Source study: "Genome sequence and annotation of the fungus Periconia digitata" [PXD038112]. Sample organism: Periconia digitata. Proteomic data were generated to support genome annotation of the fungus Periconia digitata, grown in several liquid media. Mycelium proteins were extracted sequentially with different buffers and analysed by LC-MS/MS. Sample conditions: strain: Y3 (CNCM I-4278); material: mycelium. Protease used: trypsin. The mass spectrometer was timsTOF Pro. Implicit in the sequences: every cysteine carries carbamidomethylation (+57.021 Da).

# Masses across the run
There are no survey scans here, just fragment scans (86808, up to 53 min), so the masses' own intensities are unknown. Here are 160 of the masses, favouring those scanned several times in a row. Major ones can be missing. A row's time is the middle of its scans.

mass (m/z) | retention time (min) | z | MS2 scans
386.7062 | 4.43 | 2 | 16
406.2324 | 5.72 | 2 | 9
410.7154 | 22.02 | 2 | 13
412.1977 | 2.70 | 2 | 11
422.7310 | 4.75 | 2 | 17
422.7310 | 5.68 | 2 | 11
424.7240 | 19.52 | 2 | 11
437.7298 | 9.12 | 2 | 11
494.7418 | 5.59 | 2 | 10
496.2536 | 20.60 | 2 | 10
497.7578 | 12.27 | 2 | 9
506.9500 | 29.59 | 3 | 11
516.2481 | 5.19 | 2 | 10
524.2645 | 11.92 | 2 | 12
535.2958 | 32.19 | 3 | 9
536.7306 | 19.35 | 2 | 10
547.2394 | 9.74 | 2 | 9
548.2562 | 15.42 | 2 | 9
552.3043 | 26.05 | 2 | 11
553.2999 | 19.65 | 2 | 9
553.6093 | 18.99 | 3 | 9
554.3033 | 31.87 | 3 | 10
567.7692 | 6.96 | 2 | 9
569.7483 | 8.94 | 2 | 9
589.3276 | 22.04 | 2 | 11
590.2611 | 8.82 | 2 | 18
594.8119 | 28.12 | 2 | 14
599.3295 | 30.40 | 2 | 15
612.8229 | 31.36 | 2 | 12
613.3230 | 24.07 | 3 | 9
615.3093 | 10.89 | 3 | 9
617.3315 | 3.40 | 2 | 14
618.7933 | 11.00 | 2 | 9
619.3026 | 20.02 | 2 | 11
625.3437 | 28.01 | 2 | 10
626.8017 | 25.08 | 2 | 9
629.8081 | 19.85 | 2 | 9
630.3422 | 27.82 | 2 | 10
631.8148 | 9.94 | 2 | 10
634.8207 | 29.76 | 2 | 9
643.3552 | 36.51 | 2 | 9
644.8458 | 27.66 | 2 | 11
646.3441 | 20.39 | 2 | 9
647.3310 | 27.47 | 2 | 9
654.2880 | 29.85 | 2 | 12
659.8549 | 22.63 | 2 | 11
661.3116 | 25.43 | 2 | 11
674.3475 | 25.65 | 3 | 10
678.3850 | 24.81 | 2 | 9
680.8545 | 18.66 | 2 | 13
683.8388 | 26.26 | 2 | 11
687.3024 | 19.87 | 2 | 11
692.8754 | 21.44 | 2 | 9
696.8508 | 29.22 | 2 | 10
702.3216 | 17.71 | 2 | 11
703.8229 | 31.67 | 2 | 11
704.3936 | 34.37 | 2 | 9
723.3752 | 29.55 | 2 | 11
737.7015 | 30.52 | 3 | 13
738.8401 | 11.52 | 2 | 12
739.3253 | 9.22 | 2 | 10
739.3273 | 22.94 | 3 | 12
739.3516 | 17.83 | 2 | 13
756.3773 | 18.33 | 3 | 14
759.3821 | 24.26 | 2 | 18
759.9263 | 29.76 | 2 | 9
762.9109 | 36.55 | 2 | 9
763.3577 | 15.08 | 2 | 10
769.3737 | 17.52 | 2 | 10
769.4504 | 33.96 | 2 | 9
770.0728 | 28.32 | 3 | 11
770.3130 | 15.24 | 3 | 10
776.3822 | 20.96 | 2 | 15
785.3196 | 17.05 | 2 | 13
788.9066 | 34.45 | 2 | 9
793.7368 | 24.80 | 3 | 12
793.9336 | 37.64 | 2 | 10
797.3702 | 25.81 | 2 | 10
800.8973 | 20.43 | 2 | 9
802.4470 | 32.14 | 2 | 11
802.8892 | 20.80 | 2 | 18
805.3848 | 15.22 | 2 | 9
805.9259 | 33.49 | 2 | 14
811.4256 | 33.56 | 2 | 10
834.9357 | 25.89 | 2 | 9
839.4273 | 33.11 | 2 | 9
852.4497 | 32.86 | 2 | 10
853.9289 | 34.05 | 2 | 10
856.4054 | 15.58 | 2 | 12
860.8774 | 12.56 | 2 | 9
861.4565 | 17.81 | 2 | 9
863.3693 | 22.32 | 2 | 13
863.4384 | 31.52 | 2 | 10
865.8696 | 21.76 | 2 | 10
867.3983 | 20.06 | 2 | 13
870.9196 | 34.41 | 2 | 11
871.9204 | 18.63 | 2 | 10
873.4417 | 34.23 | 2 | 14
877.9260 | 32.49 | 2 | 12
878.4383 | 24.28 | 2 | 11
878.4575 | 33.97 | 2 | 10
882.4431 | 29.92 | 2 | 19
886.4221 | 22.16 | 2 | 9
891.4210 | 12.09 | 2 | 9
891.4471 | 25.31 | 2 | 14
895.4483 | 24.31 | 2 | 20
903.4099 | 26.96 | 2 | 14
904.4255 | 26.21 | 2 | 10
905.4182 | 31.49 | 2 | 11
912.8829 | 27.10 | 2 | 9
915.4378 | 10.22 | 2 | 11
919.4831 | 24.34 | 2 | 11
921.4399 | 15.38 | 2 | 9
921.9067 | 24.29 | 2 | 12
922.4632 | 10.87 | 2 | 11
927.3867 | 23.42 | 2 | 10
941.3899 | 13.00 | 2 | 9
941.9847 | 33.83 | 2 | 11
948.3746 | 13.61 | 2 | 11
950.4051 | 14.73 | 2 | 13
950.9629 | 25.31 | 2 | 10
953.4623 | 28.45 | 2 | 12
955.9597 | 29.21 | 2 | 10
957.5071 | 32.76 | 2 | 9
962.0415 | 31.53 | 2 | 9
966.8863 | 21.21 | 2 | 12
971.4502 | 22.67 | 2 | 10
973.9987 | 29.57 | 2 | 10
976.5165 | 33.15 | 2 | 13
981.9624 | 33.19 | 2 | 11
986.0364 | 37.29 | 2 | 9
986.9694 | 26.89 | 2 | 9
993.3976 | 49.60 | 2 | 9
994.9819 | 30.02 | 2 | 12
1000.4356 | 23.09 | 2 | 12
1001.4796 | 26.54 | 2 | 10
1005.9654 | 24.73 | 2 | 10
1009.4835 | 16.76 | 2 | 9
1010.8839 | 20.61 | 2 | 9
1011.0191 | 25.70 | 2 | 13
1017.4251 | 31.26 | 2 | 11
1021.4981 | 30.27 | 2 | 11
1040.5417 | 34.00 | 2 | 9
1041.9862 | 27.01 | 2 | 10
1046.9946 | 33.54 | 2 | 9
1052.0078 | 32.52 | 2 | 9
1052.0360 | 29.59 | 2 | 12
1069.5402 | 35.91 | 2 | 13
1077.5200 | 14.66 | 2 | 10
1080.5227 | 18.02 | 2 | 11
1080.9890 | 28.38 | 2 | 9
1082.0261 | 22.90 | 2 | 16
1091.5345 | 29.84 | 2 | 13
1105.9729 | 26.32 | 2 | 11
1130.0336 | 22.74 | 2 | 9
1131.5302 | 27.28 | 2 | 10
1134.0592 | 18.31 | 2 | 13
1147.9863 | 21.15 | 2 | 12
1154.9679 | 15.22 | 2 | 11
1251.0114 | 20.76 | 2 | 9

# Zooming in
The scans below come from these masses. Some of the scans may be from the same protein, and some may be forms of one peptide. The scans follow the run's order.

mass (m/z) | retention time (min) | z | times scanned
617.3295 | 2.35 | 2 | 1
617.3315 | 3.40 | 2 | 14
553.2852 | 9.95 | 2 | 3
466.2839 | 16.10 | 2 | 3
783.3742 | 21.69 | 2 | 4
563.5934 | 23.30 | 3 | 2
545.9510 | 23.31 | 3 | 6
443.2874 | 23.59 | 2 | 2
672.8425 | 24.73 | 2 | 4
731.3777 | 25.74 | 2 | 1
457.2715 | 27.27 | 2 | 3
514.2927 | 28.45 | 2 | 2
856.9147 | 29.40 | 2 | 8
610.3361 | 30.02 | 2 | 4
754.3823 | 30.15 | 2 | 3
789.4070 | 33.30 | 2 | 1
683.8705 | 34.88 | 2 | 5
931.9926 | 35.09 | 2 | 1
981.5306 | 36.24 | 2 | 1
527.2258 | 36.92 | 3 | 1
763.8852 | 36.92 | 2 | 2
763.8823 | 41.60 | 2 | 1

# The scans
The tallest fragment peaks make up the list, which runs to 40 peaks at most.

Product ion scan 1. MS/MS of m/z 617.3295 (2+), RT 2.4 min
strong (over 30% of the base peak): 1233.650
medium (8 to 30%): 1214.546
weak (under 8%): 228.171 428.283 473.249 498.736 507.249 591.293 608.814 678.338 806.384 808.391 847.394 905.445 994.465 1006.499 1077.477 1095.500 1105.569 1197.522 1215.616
Call: KVTVQTATEEK [confident]
From: FAD/NAD(P)-binding domain-containing protein (PDIGIT_LOCUS12401, A0A9W4UP32)
Labelled peaks:
  228.17 b2
  428.28 b4
  608.81 parent-NH3^2
  678.34 y6
  806.38 y7
  905.45 y8
  1006.50 y9
  1105.57 y10

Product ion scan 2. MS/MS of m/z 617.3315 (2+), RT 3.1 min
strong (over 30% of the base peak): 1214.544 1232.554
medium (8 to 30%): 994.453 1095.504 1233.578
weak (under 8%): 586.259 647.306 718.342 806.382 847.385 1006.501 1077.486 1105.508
Call: KVTVQTATEEK [possible]
From: FAD/NAD(P)-binding domain-containing protein (PDIGIT_LOCUS12401, A0A9W4UP32), if the peptide is right
Labelled peaks:
  806.38 y7
  1006.50 y9
Probable second peptide in the scan: HTFEASNAAER, 2+, precursor 616.78. Ions: b5 586.26, y6 647.31, y8 847.39, y9 994.45, y10 1095.50

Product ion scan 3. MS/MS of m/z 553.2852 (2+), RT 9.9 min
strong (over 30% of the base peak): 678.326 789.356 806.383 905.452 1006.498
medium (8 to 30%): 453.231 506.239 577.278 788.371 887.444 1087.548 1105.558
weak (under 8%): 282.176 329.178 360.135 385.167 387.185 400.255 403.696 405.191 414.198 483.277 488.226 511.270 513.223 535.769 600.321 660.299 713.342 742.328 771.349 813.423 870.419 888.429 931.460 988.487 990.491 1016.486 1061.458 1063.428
Against scan 1, this peptide measures about 128.09 Da lighter. The peaks in common include that scan's y6, y7, y8 and y9.
Call: VTVQTATEEK [confident]
From: FAD/NAD(P)-binding domain-containing protein (PDIGIT_LOCUS12401, A0A9W4UP32)
Labelled peaks:
  282.18 b3-H2O
  329.18 internal-TVQ
  360.14 internal-TEE
  387.19 y3-H2O
  403.70 y7^2
  405.19 y3
  453.23 y8^2
  506.24 y4
  577.28 y5
  678.33 y6
  788.37 y7-H2O
  789.36 y7-NH3
  806.38 y7
  887.44 y8-H2O
  888.43 y8-NH3
  905.45 y8
  988.49 y9-H2O
  1006.50 y9

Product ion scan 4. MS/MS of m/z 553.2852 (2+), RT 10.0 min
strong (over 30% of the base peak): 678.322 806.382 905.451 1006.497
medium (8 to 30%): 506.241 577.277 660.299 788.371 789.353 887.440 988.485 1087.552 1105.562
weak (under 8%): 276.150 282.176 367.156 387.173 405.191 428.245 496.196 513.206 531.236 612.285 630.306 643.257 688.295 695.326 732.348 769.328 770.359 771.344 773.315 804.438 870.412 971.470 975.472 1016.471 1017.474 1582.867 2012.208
Same precursor as scan 3 and at about the same time. Shared peaks include that scan's y3, y4, y5, y6, y7, y8 and y9.
Call: VTVQTATEEK [confident]
From: FAD/NAD(P)-binding domain-containing protein (PDIGIT_LOCUS12401, A0A9W4UP32)
Labelled peaks:
  276.15 y2
  282.18 b3-H2O
  405.19 y3
  428.25 b4
  506.24 y4
  577.28 y5
  678.32 y6
  788.37 y7-H2O
  789.35 y7-NH3
  806.38 y7
  887.44 y8-H2O
  905.45 y8
  988.49 y9-H2O
  1006.50 y9
  1105.56 parent

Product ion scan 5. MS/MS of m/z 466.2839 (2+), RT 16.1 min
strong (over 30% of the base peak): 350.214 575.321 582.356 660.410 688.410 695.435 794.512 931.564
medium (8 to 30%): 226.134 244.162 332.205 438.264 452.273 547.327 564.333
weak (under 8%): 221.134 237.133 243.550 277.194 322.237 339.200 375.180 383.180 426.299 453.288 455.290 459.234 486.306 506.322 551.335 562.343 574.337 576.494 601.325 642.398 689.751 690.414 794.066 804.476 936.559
Call: HVLPQLPK [confident]
From: FAD/NAD(P)-binding domain-containing protein (PDIGIT_LOCUS12401, A0A9W4UP32)
Labelled peaks:
  237.13 b2
  244.16 y2
  332.21 b3-H2O
  339.20 internal-LPQ
  350.21 b3
  438.26 internal-VLPQ
  547.33 a5
  575.32 b5
  582.36 y5
  660.41 a6
  688.41 b6
  695.44 y6
  794.51 y7
  931.56 parent

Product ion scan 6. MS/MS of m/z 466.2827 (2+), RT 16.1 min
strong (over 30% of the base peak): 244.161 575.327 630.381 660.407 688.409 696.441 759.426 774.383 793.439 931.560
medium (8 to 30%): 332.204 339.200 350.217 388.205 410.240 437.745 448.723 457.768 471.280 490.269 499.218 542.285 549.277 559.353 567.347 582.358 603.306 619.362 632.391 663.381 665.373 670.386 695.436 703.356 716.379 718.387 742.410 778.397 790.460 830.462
Same precursor as scan 5 and at about the same time. Recurring here: scan 5's b3, b5, b6, y2, y5 and y6.
Call: HVLPQLPK [confident]
From: FAD/NAD(P)-binding domain-containing protein (PDIGIT_LOCUS12401, A0A9W4UP32)
Labelled peaks:
  244.16 y2
  332.20 b3-H2O
  339.20 internal-LPQ
  350.22 b3
  575.33 b5
  582.36 y5
  688.41 b6
  695.44 y6
  931.56 parent

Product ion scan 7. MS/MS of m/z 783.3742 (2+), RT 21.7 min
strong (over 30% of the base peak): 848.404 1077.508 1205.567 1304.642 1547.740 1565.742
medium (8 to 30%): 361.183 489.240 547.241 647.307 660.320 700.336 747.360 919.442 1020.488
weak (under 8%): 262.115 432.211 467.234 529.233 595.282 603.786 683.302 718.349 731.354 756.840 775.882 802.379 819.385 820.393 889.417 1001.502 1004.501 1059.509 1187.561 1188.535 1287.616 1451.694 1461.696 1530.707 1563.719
Call: NFVQGTATSIDAEGR [confident]
From: FAD/NAD(P)-binding domain-containing protein (PDIGIT_LOCUS12401, A0A9W4UP32)
Labelled peaks:
  262.12 b2
  361.18 b3
  432.21 y4
  489.24 b4
  529.23 b5-NH3
  547.24 y5
  647.31 b6
  660.32 y6
  700.34 b7-H2O
  718.35 b7
  747.36 y7
  802.38 b8-NH3
  819.39 b8
  848.40 y8
  919.44 y9
  1001.50 b10-H2O
  1020.49 y10
  1059.51 y11-H2O
  1077.51 y11
  1187.56 b12-H2O
  1188.54 b12-NH3
  1205.57 b12
  1287.62 y13-NH3
  1304.64 y13
  1451.69 y14
  1565.74 parent

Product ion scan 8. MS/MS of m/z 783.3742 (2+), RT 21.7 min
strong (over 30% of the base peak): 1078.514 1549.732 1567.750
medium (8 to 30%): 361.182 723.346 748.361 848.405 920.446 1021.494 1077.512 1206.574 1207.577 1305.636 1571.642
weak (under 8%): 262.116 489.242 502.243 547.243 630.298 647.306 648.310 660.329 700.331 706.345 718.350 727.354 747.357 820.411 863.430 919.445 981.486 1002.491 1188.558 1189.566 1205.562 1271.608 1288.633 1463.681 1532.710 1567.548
Same precursor as scan 7 and at about the same time. Recurring here: that scan's b7, b12, y5, y6, y7, y8, y9 and y11.
Call: NFVQGTATSIDAEGR [confident]
From: FAD/NAD(P)-binding domain-containing protein (PDIGIT_LOCUS12401, A0A9W4UP32)
Labelled peaks:
  262.12 b2
  361.18 b3
  489.24 b4
  502.24 y10-NH3^2
  547.24 y5
  647.31 b6
  660.33 y6
  700.33 b7-H2O
  718.35 b7
  747.36 y7
  848.41 y8
  919.45 y9
  1002.49 b10-NH3
  1077.51 y11
  1188.56 b12-NH3
  1189.57 b12-NH3 13C
  1205.56 b12

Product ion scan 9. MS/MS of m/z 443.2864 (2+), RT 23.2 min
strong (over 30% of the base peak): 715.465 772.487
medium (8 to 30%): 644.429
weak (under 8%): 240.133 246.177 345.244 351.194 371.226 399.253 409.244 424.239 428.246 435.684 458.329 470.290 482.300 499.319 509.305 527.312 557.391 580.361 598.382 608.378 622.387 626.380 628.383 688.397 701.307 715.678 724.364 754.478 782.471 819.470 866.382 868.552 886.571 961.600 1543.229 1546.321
Call: LGASVLVVK [confident]
From: Cation/H+ exchanger transmembrane domain-containing protein (PDIGIT_LOCUS10879, A0A9W4ULA0)
Labelled peaks:
  246.18 y2
  345.24 y3
  371.23 internal-ASVL
  399.25 internal-SVLV
  428.25 b5
  458.33 y4
  557.39 y5
  622.39 b7-H2O
  644.43 y6
  715.47 y7
  754.48 y8-H2O
  772.49 y8

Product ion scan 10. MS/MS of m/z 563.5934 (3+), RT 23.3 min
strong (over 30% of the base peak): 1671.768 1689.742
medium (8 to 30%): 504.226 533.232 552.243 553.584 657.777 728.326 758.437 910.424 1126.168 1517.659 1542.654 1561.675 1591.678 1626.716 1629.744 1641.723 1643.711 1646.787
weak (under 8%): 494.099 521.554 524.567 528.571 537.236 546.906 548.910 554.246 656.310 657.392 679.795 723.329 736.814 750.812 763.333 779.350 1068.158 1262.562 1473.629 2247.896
Call: no confident match

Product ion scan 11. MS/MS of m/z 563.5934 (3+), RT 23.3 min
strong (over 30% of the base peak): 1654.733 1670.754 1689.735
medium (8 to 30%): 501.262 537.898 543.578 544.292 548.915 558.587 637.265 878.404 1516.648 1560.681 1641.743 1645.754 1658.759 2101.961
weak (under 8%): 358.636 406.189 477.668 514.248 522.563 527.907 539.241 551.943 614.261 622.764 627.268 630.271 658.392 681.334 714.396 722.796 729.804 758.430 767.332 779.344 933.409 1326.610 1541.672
Call: KDGVTYDVTLVNPSK, carrying an iron(III) ion in place of three protons (+52.911 Da) at an undetermined site [unlikely]; else AQPRGNMREEEENK selected as M+1 [unlikely]
More than one peptide fits the precursor and some of the fragments.
From: FAD/NAD(P)-binding domain-containing protein (PDIGIT_LOCUS12401, A0A9W4UP32), if the peptide is right
Labelled peaks, taking the likeliest candidate:
  501.26 b5
  614.26 b11-NH3^2
  622.76 b11^2
  758.43 y7
  1560.68 y14

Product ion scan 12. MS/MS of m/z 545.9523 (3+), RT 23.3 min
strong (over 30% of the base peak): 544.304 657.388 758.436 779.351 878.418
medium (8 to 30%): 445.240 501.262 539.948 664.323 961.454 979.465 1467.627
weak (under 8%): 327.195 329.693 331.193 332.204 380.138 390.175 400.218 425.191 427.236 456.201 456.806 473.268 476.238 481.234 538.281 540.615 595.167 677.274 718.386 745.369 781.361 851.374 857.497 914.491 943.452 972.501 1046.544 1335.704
Call: KDGVTYDVTLVNPSK [confident]
From: FAD/NAD(P)-binding domain-containing protein (PDIGIT_LOCUS12401, A0A9W4UP32)
Labelled peaks:
  331.19 y3
  390.18 b7^2
  400.22 b4
  445.24 y4
  473.27 a5
  481.23 b9-H2O^2
  501.26 b5
  539.95 parent-H2O^3
  544.30 y5
  657.39 y6
  664.32 b6
  745.37 b14^2
  758.44 y7
  779.35 b7
  857.50 y8
  878.42 b8
  961.45 b9-H2O
  979.47 b9
  1335.70 y12

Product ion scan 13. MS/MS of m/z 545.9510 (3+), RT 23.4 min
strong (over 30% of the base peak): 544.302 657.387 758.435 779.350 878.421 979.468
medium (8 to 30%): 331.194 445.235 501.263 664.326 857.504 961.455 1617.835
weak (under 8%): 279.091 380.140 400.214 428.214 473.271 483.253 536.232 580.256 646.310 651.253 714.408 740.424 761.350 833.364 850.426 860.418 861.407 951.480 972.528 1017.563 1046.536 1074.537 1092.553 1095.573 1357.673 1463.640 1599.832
Same precursor as scan 12 and at about the same time. The peaks in common include scan 12's b8, b9, y3, y4, y5, y6, y7 and y8.
Call: KDGVTYDVTLVNPSK [confident]
From: FAD/NAD(P)-binding domain-containing protein (PDIGIT_LOCUS12401, A0A9W4UP32)
Labelled peaks:
  331.19 y3
  380.14 internal-TYD
  400.21 b4
  428.21 y4-NH3
  445.24 y4
  473.27 a5
  483.25 b5-H2O
  501.26 b5
  544.30 y5
  646.31 b6-H2O
  657.39 y6
  664.33 b6
  740.42 y7-H2O
  758.44 y7
  761.35 b7-H2O
  779.35 b7
  850.43 a8
  857.50 y8
  860.42 b8-H2O
  878.42 b8
  961.46 b9-H2O
  972.53 y9
  979.47 b9
  1074.54 b10-H2O
  1092.55 b10

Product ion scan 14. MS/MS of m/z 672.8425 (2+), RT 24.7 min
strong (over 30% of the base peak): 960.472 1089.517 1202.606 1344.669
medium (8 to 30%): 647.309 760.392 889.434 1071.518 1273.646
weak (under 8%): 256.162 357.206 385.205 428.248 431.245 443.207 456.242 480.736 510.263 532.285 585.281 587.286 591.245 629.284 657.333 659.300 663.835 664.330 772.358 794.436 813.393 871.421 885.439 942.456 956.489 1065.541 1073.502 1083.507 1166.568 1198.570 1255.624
Call: AALEAELDTFHK [confident]
From: FAD/NAD(P)-binding domain-containing protein (PDIGIT_LOCUS12401, A0A9W4UP32)
Labelled peaks:
  256.16 b3
  385.21 b4
  428.25 a5
  431.25 y3
  443.21 internal-LEAE
  456.24 b5
  480.74 y8^2
  532.29 y4
  585.28 b6
  647.31 y5
  663.84 parent-H2O^2
  664.33 parent-NH3^2
  760.39 y6
  813.39 b8
  871.42 y7-H2O
  889.43 y7
  942.46 y8-H2O
  960.47 y8
  1071.52 y9-H2O
  1089.52 y9
  1198.57 b11
  1202.61 y10
  1255.62 y11-H2O
  1273.65 y11
  1344.67 parent

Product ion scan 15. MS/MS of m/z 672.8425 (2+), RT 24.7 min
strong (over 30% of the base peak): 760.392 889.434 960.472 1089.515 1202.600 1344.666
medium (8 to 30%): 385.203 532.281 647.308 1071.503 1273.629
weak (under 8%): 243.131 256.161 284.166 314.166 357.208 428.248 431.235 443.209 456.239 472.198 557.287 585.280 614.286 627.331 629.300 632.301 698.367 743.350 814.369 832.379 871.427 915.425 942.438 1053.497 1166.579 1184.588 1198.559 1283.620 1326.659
The same precursor as scan 14 and at about the same time. Recurring here: scan 14's y4, y5, y6, y7, y8, y9, y10 and y11.
Call: AALEAELDTFHK [confident]
From: FAD/NAD(P)-binding domain-containing protein (PDIGIT_LOCUS12401, A0A9W4UP32)
Labelled peaks:
  243.13 internal-LE
  256.16 b3
  284.17 y2
  314.17 internal-ALE
  357.21 a4
  385.20 b4
  428.25 a5
  431.24 y3
  443.21 internal-LEAE
  456.24 b5
  532.28 y4
  557.29 a6
  585.28 b6
  629.30 y5-H2O
  647.31 y5
  698.37 b7
  743.35 y6-NH3
  760.39 y6
  871.43 y7-H2O
  889.43 y7
  960.47 y8
  1071.50 y9-H2O
  1089.52 y9
  1184.59 y10-H2O
  1198.56 b11
  1202.60 y10
  1273.63 y11
  1344.67 parent

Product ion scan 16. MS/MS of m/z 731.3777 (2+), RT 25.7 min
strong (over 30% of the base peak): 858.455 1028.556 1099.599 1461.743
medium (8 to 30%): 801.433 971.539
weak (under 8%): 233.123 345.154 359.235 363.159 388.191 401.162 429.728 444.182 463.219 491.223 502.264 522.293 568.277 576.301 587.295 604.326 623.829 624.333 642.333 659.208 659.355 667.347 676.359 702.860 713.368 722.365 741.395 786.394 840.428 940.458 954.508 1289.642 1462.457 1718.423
Call: GASFAGLGAAHYALR [confident]
From: FAD/NAD(P)-binding domain-containing protein (PDIGIT_LOCUS12401, A0A9W4UP32)
Labelled peaks:
  345.15 b4-H2O
  359.24 y3
  363.16 b4
  429.73 y8^2
  491.22 b6
  522.29 y4
  623.83 y12^2
  642.33 y5-NH3
  659.36 y5
  667.35 y13^2
  702.86 y14^2
  713.37 y6-NH3
  722.37 parent-H2O^2
  801.43 y7
  858.46 y8
  940.46 b11
  954.51 y9-NH3
  971.54 y9
  1028.56 y10
  1099.60 y11
  1461.74 parent

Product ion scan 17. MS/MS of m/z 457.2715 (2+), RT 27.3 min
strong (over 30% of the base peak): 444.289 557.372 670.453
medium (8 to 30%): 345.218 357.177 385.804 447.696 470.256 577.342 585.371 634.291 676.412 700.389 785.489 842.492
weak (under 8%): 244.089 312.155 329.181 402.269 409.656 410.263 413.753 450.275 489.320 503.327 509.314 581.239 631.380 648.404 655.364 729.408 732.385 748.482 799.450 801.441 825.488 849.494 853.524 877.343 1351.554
Call: AGDLIVLGR [confident]
From: Cation/H+ exchanger transmembrane domain-containing protein (PDIGIT_LOCUS10879, A0A9W4ULA0)
Labelled peaks:
  244.09 b3
  329.18 a4
  345.22 y3
  357.18 b4
  444.29 y4
  470.26 b5
  557.37 y5
  670.45 y6
  785.49 y7
  825.49 y8-NH3
  842.49 y8

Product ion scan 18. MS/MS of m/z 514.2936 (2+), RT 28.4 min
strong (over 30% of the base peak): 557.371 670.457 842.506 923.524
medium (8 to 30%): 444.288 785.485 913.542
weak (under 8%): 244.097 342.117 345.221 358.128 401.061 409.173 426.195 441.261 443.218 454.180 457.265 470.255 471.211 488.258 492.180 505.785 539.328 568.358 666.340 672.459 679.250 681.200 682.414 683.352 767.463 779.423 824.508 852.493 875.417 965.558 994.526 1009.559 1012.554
Relative to scan 17, this peptide measures about 114.04 Da heavier. Recurring here: that scan's y3, y4, y5, y6, y7 and y8. Moved by the same mass: that scan's b3 to 358.13 (b4 here), b4 to 471.21 (b5 here).
Call: NAGDLIVLGR [confident]
From: Cation/H+ exchanger transmembrane domain-containing protein (PDIGIT_LOCUS10879, A0A9W4ULA0)
Labelled peaks:
  345.22 y3
  358.13 b4
  443.22 a5
  444.29 y4
  457.27 y9^2
  471.21 b5
  505.79 parent-NH3^2
  557.37 y5
  666.34 b7-NH3
  670.46 y6
  767.46 y7-H2O
  779.42 b8-NH3
  785.49 y7
  824.51 y8-H2O
  842.51 y8
  913.54 y9

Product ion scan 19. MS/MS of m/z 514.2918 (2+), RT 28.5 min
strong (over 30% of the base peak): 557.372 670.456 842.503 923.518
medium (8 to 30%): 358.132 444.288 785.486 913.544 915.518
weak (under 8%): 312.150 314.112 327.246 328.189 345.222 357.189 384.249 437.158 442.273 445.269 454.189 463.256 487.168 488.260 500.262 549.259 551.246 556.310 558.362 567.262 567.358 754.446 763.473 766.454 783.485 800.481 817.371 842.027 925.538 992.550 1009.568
The same precursor as scan 18 and at about the same time. Shared peaks include that scan's b4, y3, y4, y5, y6, y7, y8 and y9.
Call: NAGDLIVLGR [confident]
From: Cation/H+ exchanger transmembrane domain-containing protein (PDIGIT_LOCUS10879, A0A9W4ULA0)
Labelled peaks:
  345.22 y3
  358.13 b4
  444.29 y4
  454.19 b5-NH3
  557.37 y5
  670.46 y6
  785.49 y7
  842.50 y8
  913.54 y9

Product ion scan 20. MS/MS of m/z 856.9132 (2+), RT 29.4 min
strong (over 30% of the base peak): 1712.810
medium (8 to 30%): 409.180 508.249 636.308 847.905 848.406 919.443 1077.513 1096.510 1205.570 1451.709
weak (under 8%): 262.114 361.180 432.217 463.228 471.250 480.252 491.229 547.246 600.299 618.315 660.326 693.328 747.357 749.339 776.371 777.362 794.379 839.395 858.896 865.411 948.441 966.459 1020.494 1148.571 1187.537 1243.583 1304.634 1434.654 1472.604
Against scan 7, the neutral mass is about 147.08 Da heavier. Recurring here: scan 7's y6, y7, y8, y9, y10, y11, y13 and y14. Moved by the same mass: that scan's b3 to 508.25 (b4 here), b4 to 636.31 (b5 here), b6 to 794.38 (b7 here), b7 to 865.41 (b8 here), b8 to 966.46 (b9 here).
Call: FNFVQGTATSIDAEGR [confident]
From: FAD/NAD(P)-binding domain-containing protein (PDIGIT_LOCUS12401, A0A9W4UP32)
Labelled peaks:
  262.11 b2
  361.18 y3
  409.18 b3
  432.22 y4
  491.23 b4-NH3
  508.25 b4
  547.25 y5
  636.31 b5
  660.33 y6
  693.33 b6
  747.36 y7
  776.37 b7-H2O
  777.36 b7-NH3
  794.38 b7
  847.91 parent-H2O^2
  848.41 y8
  865.41 b8
  919.44 y9
  948.44 b9-H2O
  966.46 b9
  1020.49 y10
  1077.51 y11
  1148.57 b11-H2O
  1187.54 y12-H2O
  1205.57 y12
  1304.63 y13
  1434.65 y14-NH3
  1451.71 y14
  1712.81 parent

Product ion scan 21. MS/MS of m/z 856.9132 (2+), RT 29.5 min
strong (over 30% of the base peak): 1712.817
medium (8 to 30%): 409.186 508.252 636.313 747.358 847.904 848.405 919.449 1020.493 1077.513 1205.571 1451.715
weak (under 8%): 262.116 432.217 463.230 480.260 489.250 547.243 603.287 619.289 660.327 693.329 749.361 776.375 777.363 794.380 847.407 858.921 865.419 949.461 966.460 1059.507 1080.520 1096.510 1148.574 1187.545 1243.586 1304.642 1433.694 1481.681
The same precursor as scan 20 and at about the same time. The peaks in common include that scan's y7, y8, y9, y10, y11, y12, y13 and y14.
Call: FNFVQGTATSIDAEGR [confident]
From: FAD/NAD(P)-binding domain-containing protein (PDIGIT_LOCUS12401, A0A9W4UP32)
Labelled peaks:
  262.12 b2
  409.19 b3
  432.22 y4
  480.26 a4
  508.25 b4
  547.24 y5
  603.29 y12^2
  619.29 b5-NH3
  636.31 b5
  660.33 y6
  693.33 b6
  747.36 y7
  776.38 b7-H2O
  777.36 b7-NH3
  794.38 b7
  847.41 b8-H2O
  847.90 parent-H2O^2
  848.41 y8
  865.42 b8
  919.45 y9
  966.46 b9
  1020.49 y10
  1059.51 y11-H2O
  1077.51 y11
  1148.57 b11-H2O
  1187.55 y12-H2O
  1205.57 y12
  1304.64 y13
  1433.69 y14-H2O
  1451.72 y14
  1481.68 b14
  1712.82 parent

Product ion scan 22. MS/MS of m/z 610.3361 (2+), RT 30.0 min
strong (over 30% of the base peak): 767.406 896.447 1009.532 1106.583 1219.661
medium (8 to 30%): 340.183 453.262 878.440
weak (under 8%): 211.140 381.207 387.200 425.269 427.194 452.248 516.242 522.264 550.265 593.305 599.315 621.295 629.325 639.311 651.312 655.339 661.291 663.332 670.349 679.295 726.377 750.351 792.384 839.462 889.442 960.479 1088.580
Call: IPIEPAFAYAK [confident]
From: FAD/NAD(P)-binding domain-containing protein (PDIGIT_LOCUS12401, A0A9W4UP32)
Labelled peaks:
  211.14 b2
  340.18 internal-PIE
  381.21 y3
  387.20 internal-PAFA
  452.25 y4
  453.26 b4
  550.27 internal-PAFAY
  599.32 y5
  655.34 internal-PIEPAF
  670.35 y6
  767.41 y7
  839.46 b8
  878.44 y8-H2O
  896.45 y8
  1009.53 y9
  1088.58 y10-H2O
  1106.58 y10
  1219.66 parent

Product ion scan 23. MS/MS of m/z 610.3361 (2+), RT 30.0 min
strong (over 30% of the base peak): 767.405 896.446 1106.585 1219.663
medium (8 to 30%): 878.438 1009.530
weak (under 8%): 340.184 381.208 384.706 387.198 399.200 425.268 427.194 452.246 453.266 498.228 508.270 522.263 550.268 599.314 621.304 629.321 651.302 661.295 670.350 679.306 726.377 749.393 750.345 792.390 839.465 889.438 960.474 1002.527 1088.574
Same precursor as scan 22 and at about the same time. Recurring here: scan 22's y3, y4, y5, y6, y7, y8, y9 and y10.
Call: IPIEPAFAYAK [confident]
From: FAD/NAD(P)-binding domain-containing protein (PDIGIT_LOCUS12401, A0A9W4UP32)
Labelled peaks:
  340.18 internal-PIE
  381.21 y3
  387.20 internal-PAFA
  452.25 y4
  453.27 b4
  508.27 internal-PIEPA
  599.31 y5
  621.30 internal-PAFAYA
  670.35 y6
  767.41 y7
  839.47 b8
  878.44 y8-H2O
  896.45 y8
  1002.53 b9
  1009.53 y9
  1088.57 y10-H2O
  1106.59 y10
  1219.66 parent

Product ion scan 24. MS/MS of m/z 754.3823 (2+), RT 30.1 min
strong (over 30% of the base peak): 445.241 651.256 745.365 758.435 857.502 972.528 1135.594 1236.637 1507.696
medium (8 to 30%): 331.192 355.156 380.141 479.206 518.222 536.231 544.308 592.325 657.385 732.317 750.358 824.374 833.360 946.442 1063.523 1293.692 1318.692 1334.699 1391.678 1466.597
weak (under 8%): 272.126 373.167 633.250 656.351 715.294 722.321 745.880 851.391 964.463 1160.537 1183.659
Relative to scan 13, this peptide measures about 128.08 Da lighter. The peaks in common include scan 13's y3, y4, y5, y6, y7, y8 and y9. Shifted by that mass: scan 13's b4 to 272.13 (b3 here), b7 to 651.26 (b6 here), b9 to 851.39 (b8 here), b10 to 964.46 (b9 here).
Call: DGVTYDVTLVNPSK [confident]
From: FAD/NAD(P)-binding domain-containing protein (PDIGIT_LOCUS12401, A0A9W4UP32)
Labelled peaks:
  272.13 b3
  331.19 y3
  355.16 b4-H2O
  373.17 b4
  380.14 internal-TYD
  445.24 y4
  518.22 b5-H2O
  536.23 b5
  544.31 y5
  633.25 b6-H2O
  651.26 b6
  657.39 y6
  732.32 b7-H2O
  745.37 parent-H2O^2
  745.88 parent-NH3^2
  758.44 y7
  833.36 b8-H2O
  851.39 b8
  857.50 y8
  946.44 b9-H2O
  964.46 b9
  972.53 y9
  1063.52 b10
  1135.59 y10
  1160.54 b11-NH3
  1236.64 y11
  1318.69 y12-NH3

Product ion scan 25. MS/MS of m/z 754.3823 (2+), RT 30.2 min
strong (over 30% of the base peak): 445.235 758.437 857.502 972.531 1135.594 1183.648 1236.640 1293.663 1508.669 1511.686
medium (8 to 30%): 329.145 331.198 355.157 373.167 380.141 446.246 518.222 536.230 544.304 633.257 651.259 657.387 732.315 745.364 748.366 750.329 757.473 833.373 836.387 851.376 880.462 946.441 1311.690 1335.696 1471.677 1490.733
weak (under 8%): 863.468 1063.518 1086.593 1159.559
The same precursor as scan 24 and at about the same time. Recurring here: that scan's y4, y5, y6, y7, y8, y9, y10 and y11.
Call: DGVTYDVTLVNPSK [confident]
From: FAD/NAD(P)-binding domain-containing protein (PDIGIT_LOCUS12401, A0A9W4UP32)
Labelled peaks:
  331.20 y3
  355.16 b4-H2O
  373.17 b4
  380.14 internal-TYD
  445.24 y4
  518.22 b5-H2O
  536.23 b5
  544.30 y5
  633.26 b6-H2O
  651.26 b6
  657.39 y6
  732.32 b7-H2O
  745.36 parent-H2O^2
  750.33 b7
  758.44 y7
  833.37 b8-H2O
  851.38 b8
  857.50 y8
  946.44 b9-H2O
  972.53 y9
  1063.52 b10
  1135.59 y10
  1159.56 b11-H2O
  1236.64 y11
  1335.70 y12

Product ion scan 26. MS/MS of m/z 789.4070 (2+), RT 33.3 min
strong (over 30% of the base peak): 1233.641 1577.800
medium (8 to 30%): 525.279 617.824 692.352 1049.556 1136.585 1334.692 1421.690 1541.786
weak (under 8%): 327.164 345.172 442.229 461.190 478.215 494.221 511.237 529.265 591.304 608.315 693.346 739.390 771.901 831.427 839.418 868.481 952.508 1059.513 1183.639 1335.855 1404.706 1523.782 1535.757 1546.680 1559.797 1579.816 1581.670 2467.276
Call: GVSTPSPLFTLTSDR [confident]
From: FAD/NAD(P)-binding domain-containing protein (PDIGIT_LOCUS12401, A0A9W4UP32)
Labelled peaks:
  327.16 b4-H2O
  345.17 b4
  442.23 b5
  461.19 y4-NH3
  478.22 y4
  511.24 b6-H2O
  525.28 y9^2
  529.27 b6
  591.30 y5
  608.32 y11-H2O^2
  692.35 y6
  739.39 b8
  839.42 y7
  952.51 y8
  1049.56 y9
  1136.59 y10
  1183.64 b12-H2O
  1233.64 y11
  1334.69 y12
  1404.71 y13-NH3
  1421.69 y13
  1577.80 parent

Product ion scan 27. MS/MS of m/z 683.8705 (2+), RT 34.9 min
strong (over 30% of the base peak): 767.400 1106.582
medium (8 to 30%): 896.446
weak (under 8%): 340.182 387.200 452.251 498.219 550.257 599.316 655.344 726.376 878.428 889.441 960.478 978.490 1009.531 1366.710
Against scan 22, the neutral mass is about 147.07 Da heavier. Recurring here: scan 22's y4, y5, y7, y8, y9 and y10.
Call: FIPIEPAFAYAK [confident]
From: FAD/NAD(P)-binding domain-containing protein (PDIGIT_LOCUS12401, A0A9W4UP32)
Labelled peaks:
  340.18 internal-PIE
  387.20 internal-PAFA
  452.25 y4
  599.32 y5
  655.34 internal-PIEPAF
  767.40 y7
  878.43 y8-H2O
  896.45 y8
  1009.53 y9
  1106.58 y10

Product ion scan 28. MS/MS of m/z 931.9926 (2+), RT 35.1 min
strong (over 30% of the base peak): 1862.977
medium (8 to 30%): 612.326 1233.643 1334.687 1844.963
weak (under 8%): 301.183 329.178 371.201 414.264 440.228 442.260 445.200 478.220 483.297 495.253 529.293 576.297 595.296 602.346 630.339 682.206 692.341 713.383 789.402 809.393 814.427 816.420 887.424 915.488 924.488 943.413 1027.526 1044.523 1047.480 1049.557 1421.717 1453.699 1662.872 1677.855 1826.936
Compared with scan 26, this peptide measures about 285.17 Da heavier. The peaks in common include that scan's y4, y6, y9, y11, y12 and y13. Shifted by that mass: that scan's b4 to 630.34 (b7 here), b6 to 814.43 (b9 here).
Call: IATGVSTPSPLFTLTSDR [probable]
From: FAD/NAD(P)-binding domain-containing protein (PDIGIT_LOCUS12401, A0A9W4UP32)
Labelled peaks:
  329.18 internal-ATGV
  442.26 b5
  478.22 y4
  529.29 b6
  602.35 a7
  612.33 b7-H2O
  630.34 b7
  692.34 y6
  789.40 y15^2
  814.43 b9
  1049.56 y9
  1233.64 y11
  1334.69 y12
  1421.72 y13
  1862.98 parent

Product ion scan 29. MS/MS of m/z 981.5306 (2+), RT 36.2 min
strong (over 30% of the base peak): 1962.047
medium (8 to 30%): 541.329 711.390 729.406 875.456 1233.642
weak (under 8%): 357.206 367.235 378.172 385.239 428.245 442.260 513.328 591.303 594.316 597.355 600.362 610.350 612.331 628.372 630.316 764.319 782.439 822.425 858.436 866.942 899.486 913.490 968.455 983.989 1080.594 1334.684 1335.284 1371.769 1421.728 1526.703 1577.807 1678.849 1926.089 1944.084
Relative to scan 28, the neutral mass is about 99.08 Da heavier. Shared peaks include that scan's y11, y12 and y13. Moved by the same mass: that scan's b5 to 541.33 (b6 here), b6 to 628.37 (b7 here), b7 to 729.41 (b8 here), b9 to 913.49 (b10 here).
Call: VIATGVSTPSPLFTLTSDR [confident]
From: FAD/NAD(P)-binding domain-containing protein (PDIGIT_LOCUS12401, A0A9W4UP32)
Labelled peaks:
  367.24 b4-H2O
  385.24 b4
  442.26 b5
  541.33 b6
  591.30 y5
  600.36 a7
  610.35 b7-H2O
  628.37 b7
  711.39 b8-H2O
  729.41 b8
  866.94 y17-NH3^2
  875.46 y17^2
  913.49 b10
  1233.64 y11
  1334.68 y12
  1371.77 b14
  1421.73 y13
  1577.81 y15
  1678.85 y16
  1962.05 parent

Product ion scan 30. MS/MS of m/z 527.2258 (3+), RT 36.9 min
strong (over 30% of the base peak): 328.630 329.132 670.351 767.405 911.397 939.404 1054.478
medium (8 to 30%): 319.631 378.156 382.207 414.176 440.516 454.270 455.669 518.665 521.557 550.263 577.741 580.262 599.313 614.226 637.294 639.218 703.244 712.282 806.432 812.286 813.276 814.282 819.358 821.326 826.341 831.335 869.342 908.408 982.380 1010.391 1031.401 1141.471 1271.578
Call: CFIPIEPAFAYAK and an iron(III) ion in place of three protons (+52.911 Da), position not fixed by the fragments [possible]
From: FAD/NAD(P)-binding domain-containing protein (PDIGIT_LOCUS12401, A0A9W4UP32), if the peptide is right
Labelled peaks:
  521.56 parent-NH3^3
  550.26 internal-PAFAY
  599.31 y5
  670.35 y6
  767.41 y7
  813.28 b6
  1141.47 y10-H2O

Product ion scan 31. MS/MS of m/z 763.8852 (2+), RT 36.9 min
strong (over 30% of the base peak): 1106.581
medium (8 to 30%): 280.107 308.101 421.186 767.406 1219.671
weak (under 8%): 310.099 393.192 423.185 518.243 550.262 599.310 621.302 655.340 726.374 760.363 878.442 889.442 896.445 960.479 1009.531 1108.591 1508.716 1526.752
Relative to scan 27, the neutral mass is about 160.03 Da heavier. Recurring here: that scan's y5, y7, y8, y9 and y10.
Call: CFIPIEPAFAYAK [confident]
From: FAD/NAD(P)-binding domain-containing protein (PDIGIT_LOCUS12401, A0A9W4UP32)
Labelled peaks:
  280.11 a2
  308.10 b2
  393.19 a3
  421.19 b3
  518.24 b4
  550.26 internal-PAFAY
  599.31 y5
  621.30 internal-PAFAYA
  655.34 internal-PIEPAF
  760.36 b6
  767.41 y7
  878.44 y8-H2O
  896.45 y8
  1009.53 y9
  1106.58 y10
  1219.67 y11
  1526.75 parent

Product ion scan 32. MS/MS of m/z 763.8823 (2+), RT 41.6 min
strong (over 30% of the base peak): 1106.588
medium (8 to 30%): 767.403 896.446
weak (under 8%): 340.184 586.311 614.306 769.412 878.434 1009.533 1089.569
The same precursor as scan 31, but 5 min later. The peaks in common include that scan's y7, y8, y9 and y10.
Call: CFIPIEPAFAYAK [probable]
From: FAD/NAD(P)-binding domain-containing protein (PDIGIT_LOCUS12401, A0A9W4UP32)
Labelled peaks:
  340.18 internal-PIE
  767.40 y7
  878.43 y8-H2O
  896.45 y8
  1009.53 y9
  1089.57 y10-NH3
  1106.59 y10

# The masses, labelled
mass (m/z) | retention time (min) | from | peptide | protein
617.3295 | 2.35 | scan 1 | KVTVQTATEEK | FAD/NAD(P)-binding domain-containing protein (A0A9W4UP32)
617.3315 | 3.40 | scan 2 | KVTVQTATEEK (uncertain) | FAD/NAD(P)-binding domain-containing protein (A0A9W4UP32), if the peptide is right
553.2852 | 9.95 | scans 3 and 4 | VTVQTATEEK | FAD/NAD(P)-binding domain-containing protein (A0A9W4UP32)
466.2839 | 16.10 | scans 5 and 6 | HVLPQLPK | FAD/NAD(P)-binding domain-containing protein (A0A9W4UP32)
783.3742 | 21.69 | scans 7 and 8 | NFVQGTATSIDAEGR | FAD/NAD(P)-binding domain-containing protein (A0A9W4UP32)
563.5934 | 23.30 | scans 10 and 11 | KDGVTYDVTLVNPSK with an iron(III) ion in place of three protons (+52.911 Da) (unlocalised) (only a guess) | FAD/NAD(P)-binding domain-containing protein (A0A9W4UP32), if the peptide is right
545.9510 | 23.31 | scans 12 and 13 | KDGVTYDVTLVNPSK | FAD/NAD(P)-binding domain-containing protein (A0A9W4UP32)
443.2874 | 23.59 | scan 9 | LGASVLVVK | Cation/H+ exchanger transmembrane domain-containing protein (A0A9W4ULA0)
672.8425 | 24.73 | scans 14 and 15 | AALEAELDTFHK | FAD/NAD(P)-binding domain-containing protein (A0A9W4UP32)
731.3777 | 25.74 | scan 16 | GASFAGLGAAHYALR | FAD/NAD(P)-binding domain-containing protein (A0A9W4UP32)
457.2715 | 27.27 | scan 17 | AGDLIVLGR | Cation/H+ exchanger transmembrane domain-containing protein (A0A9W4ULA0)
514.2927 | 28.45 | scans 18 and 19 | NAGDLIVLGR | Cation/H+ exchanger transmembrane domain-containing protein (A0A9W4ULA0)
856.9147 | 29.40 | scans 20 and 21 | FNFVQGTATSIDAEGR | FAD/NAD(P)-binding domain-containing protein (A0A9W4UP32)
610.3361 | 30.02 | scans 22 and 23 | IPIEPAFAYAK | FAD/NAD(P)-binding domain-containing protein (A0A9W4UP32)
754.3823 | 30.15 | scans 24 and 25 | DGVTYDVTLVNPSK | FAD/NAD(P)-binding domain-containing protein (A0A9W4UP32)
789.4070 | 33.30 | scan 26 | GVSTPSPLFTLTSDR | FAD/NAD(P)-binding domain-containing protein (A0A9W4UP32)
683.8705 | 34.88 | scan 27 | FIPIEPAFAYAK | FAD/NAD(P)-binding domain-containing protein (A0A9W4UP32)
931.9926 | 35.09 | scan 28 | IATGVSTPSPLFTLTSDR | FAD/NAD(P)-binding domain-containing protein (A0A9W4UP32)
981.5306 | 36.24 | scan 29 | VIATGVSTPSPLFTLTSDR | FAD/NAD(P)-binding domain-containing protein (A0A9W4UP32)
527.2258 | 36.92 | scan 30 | CFIPIEPAFAYAK + an iron(III) ion in place of three protons (+52.911 Da) (site open) (only a guess) | FAD/NAD(P)-binding domain-containing protein (A0A9W4UP32), if the peptide is right
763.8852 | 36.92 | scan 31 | CFIPIEPAFAYAK | FAD/NAD(P)-binding domain-containing protein (A0A9W4UP32)
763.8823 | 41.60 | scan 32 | CFIPIEPAFAYAK | FAD/NAD(P)-binding domain-containing protein (A0A9W4UP32)

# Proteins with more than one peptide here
- Scans 1, 3, 4, 5, 6, 7, 8, 12, 13, 14, 15, 16, 20, 21, 22, 23, 24, 25, 26, 27, 28, 29, 31 and 32: 15 peptides of FAD/NAD(P)-binding domain-containing protein (PDIGIT_LOCUS12401, A0A9W4UP32). These scans cover residues 10-47, 70-82, 85-111 and 119-149 of its 423 residues. Scans 2, 11 and 30 may belong here too.
- Scans 9, 17, 18 and 19: 3 peptides of Cation/H+ exchanger transmembrane domain-containing protein (PDIGIT_LOCUS10879, A0A9W4ULA0). These scans cover residues 822-831 and 871-879 of its 883 residues.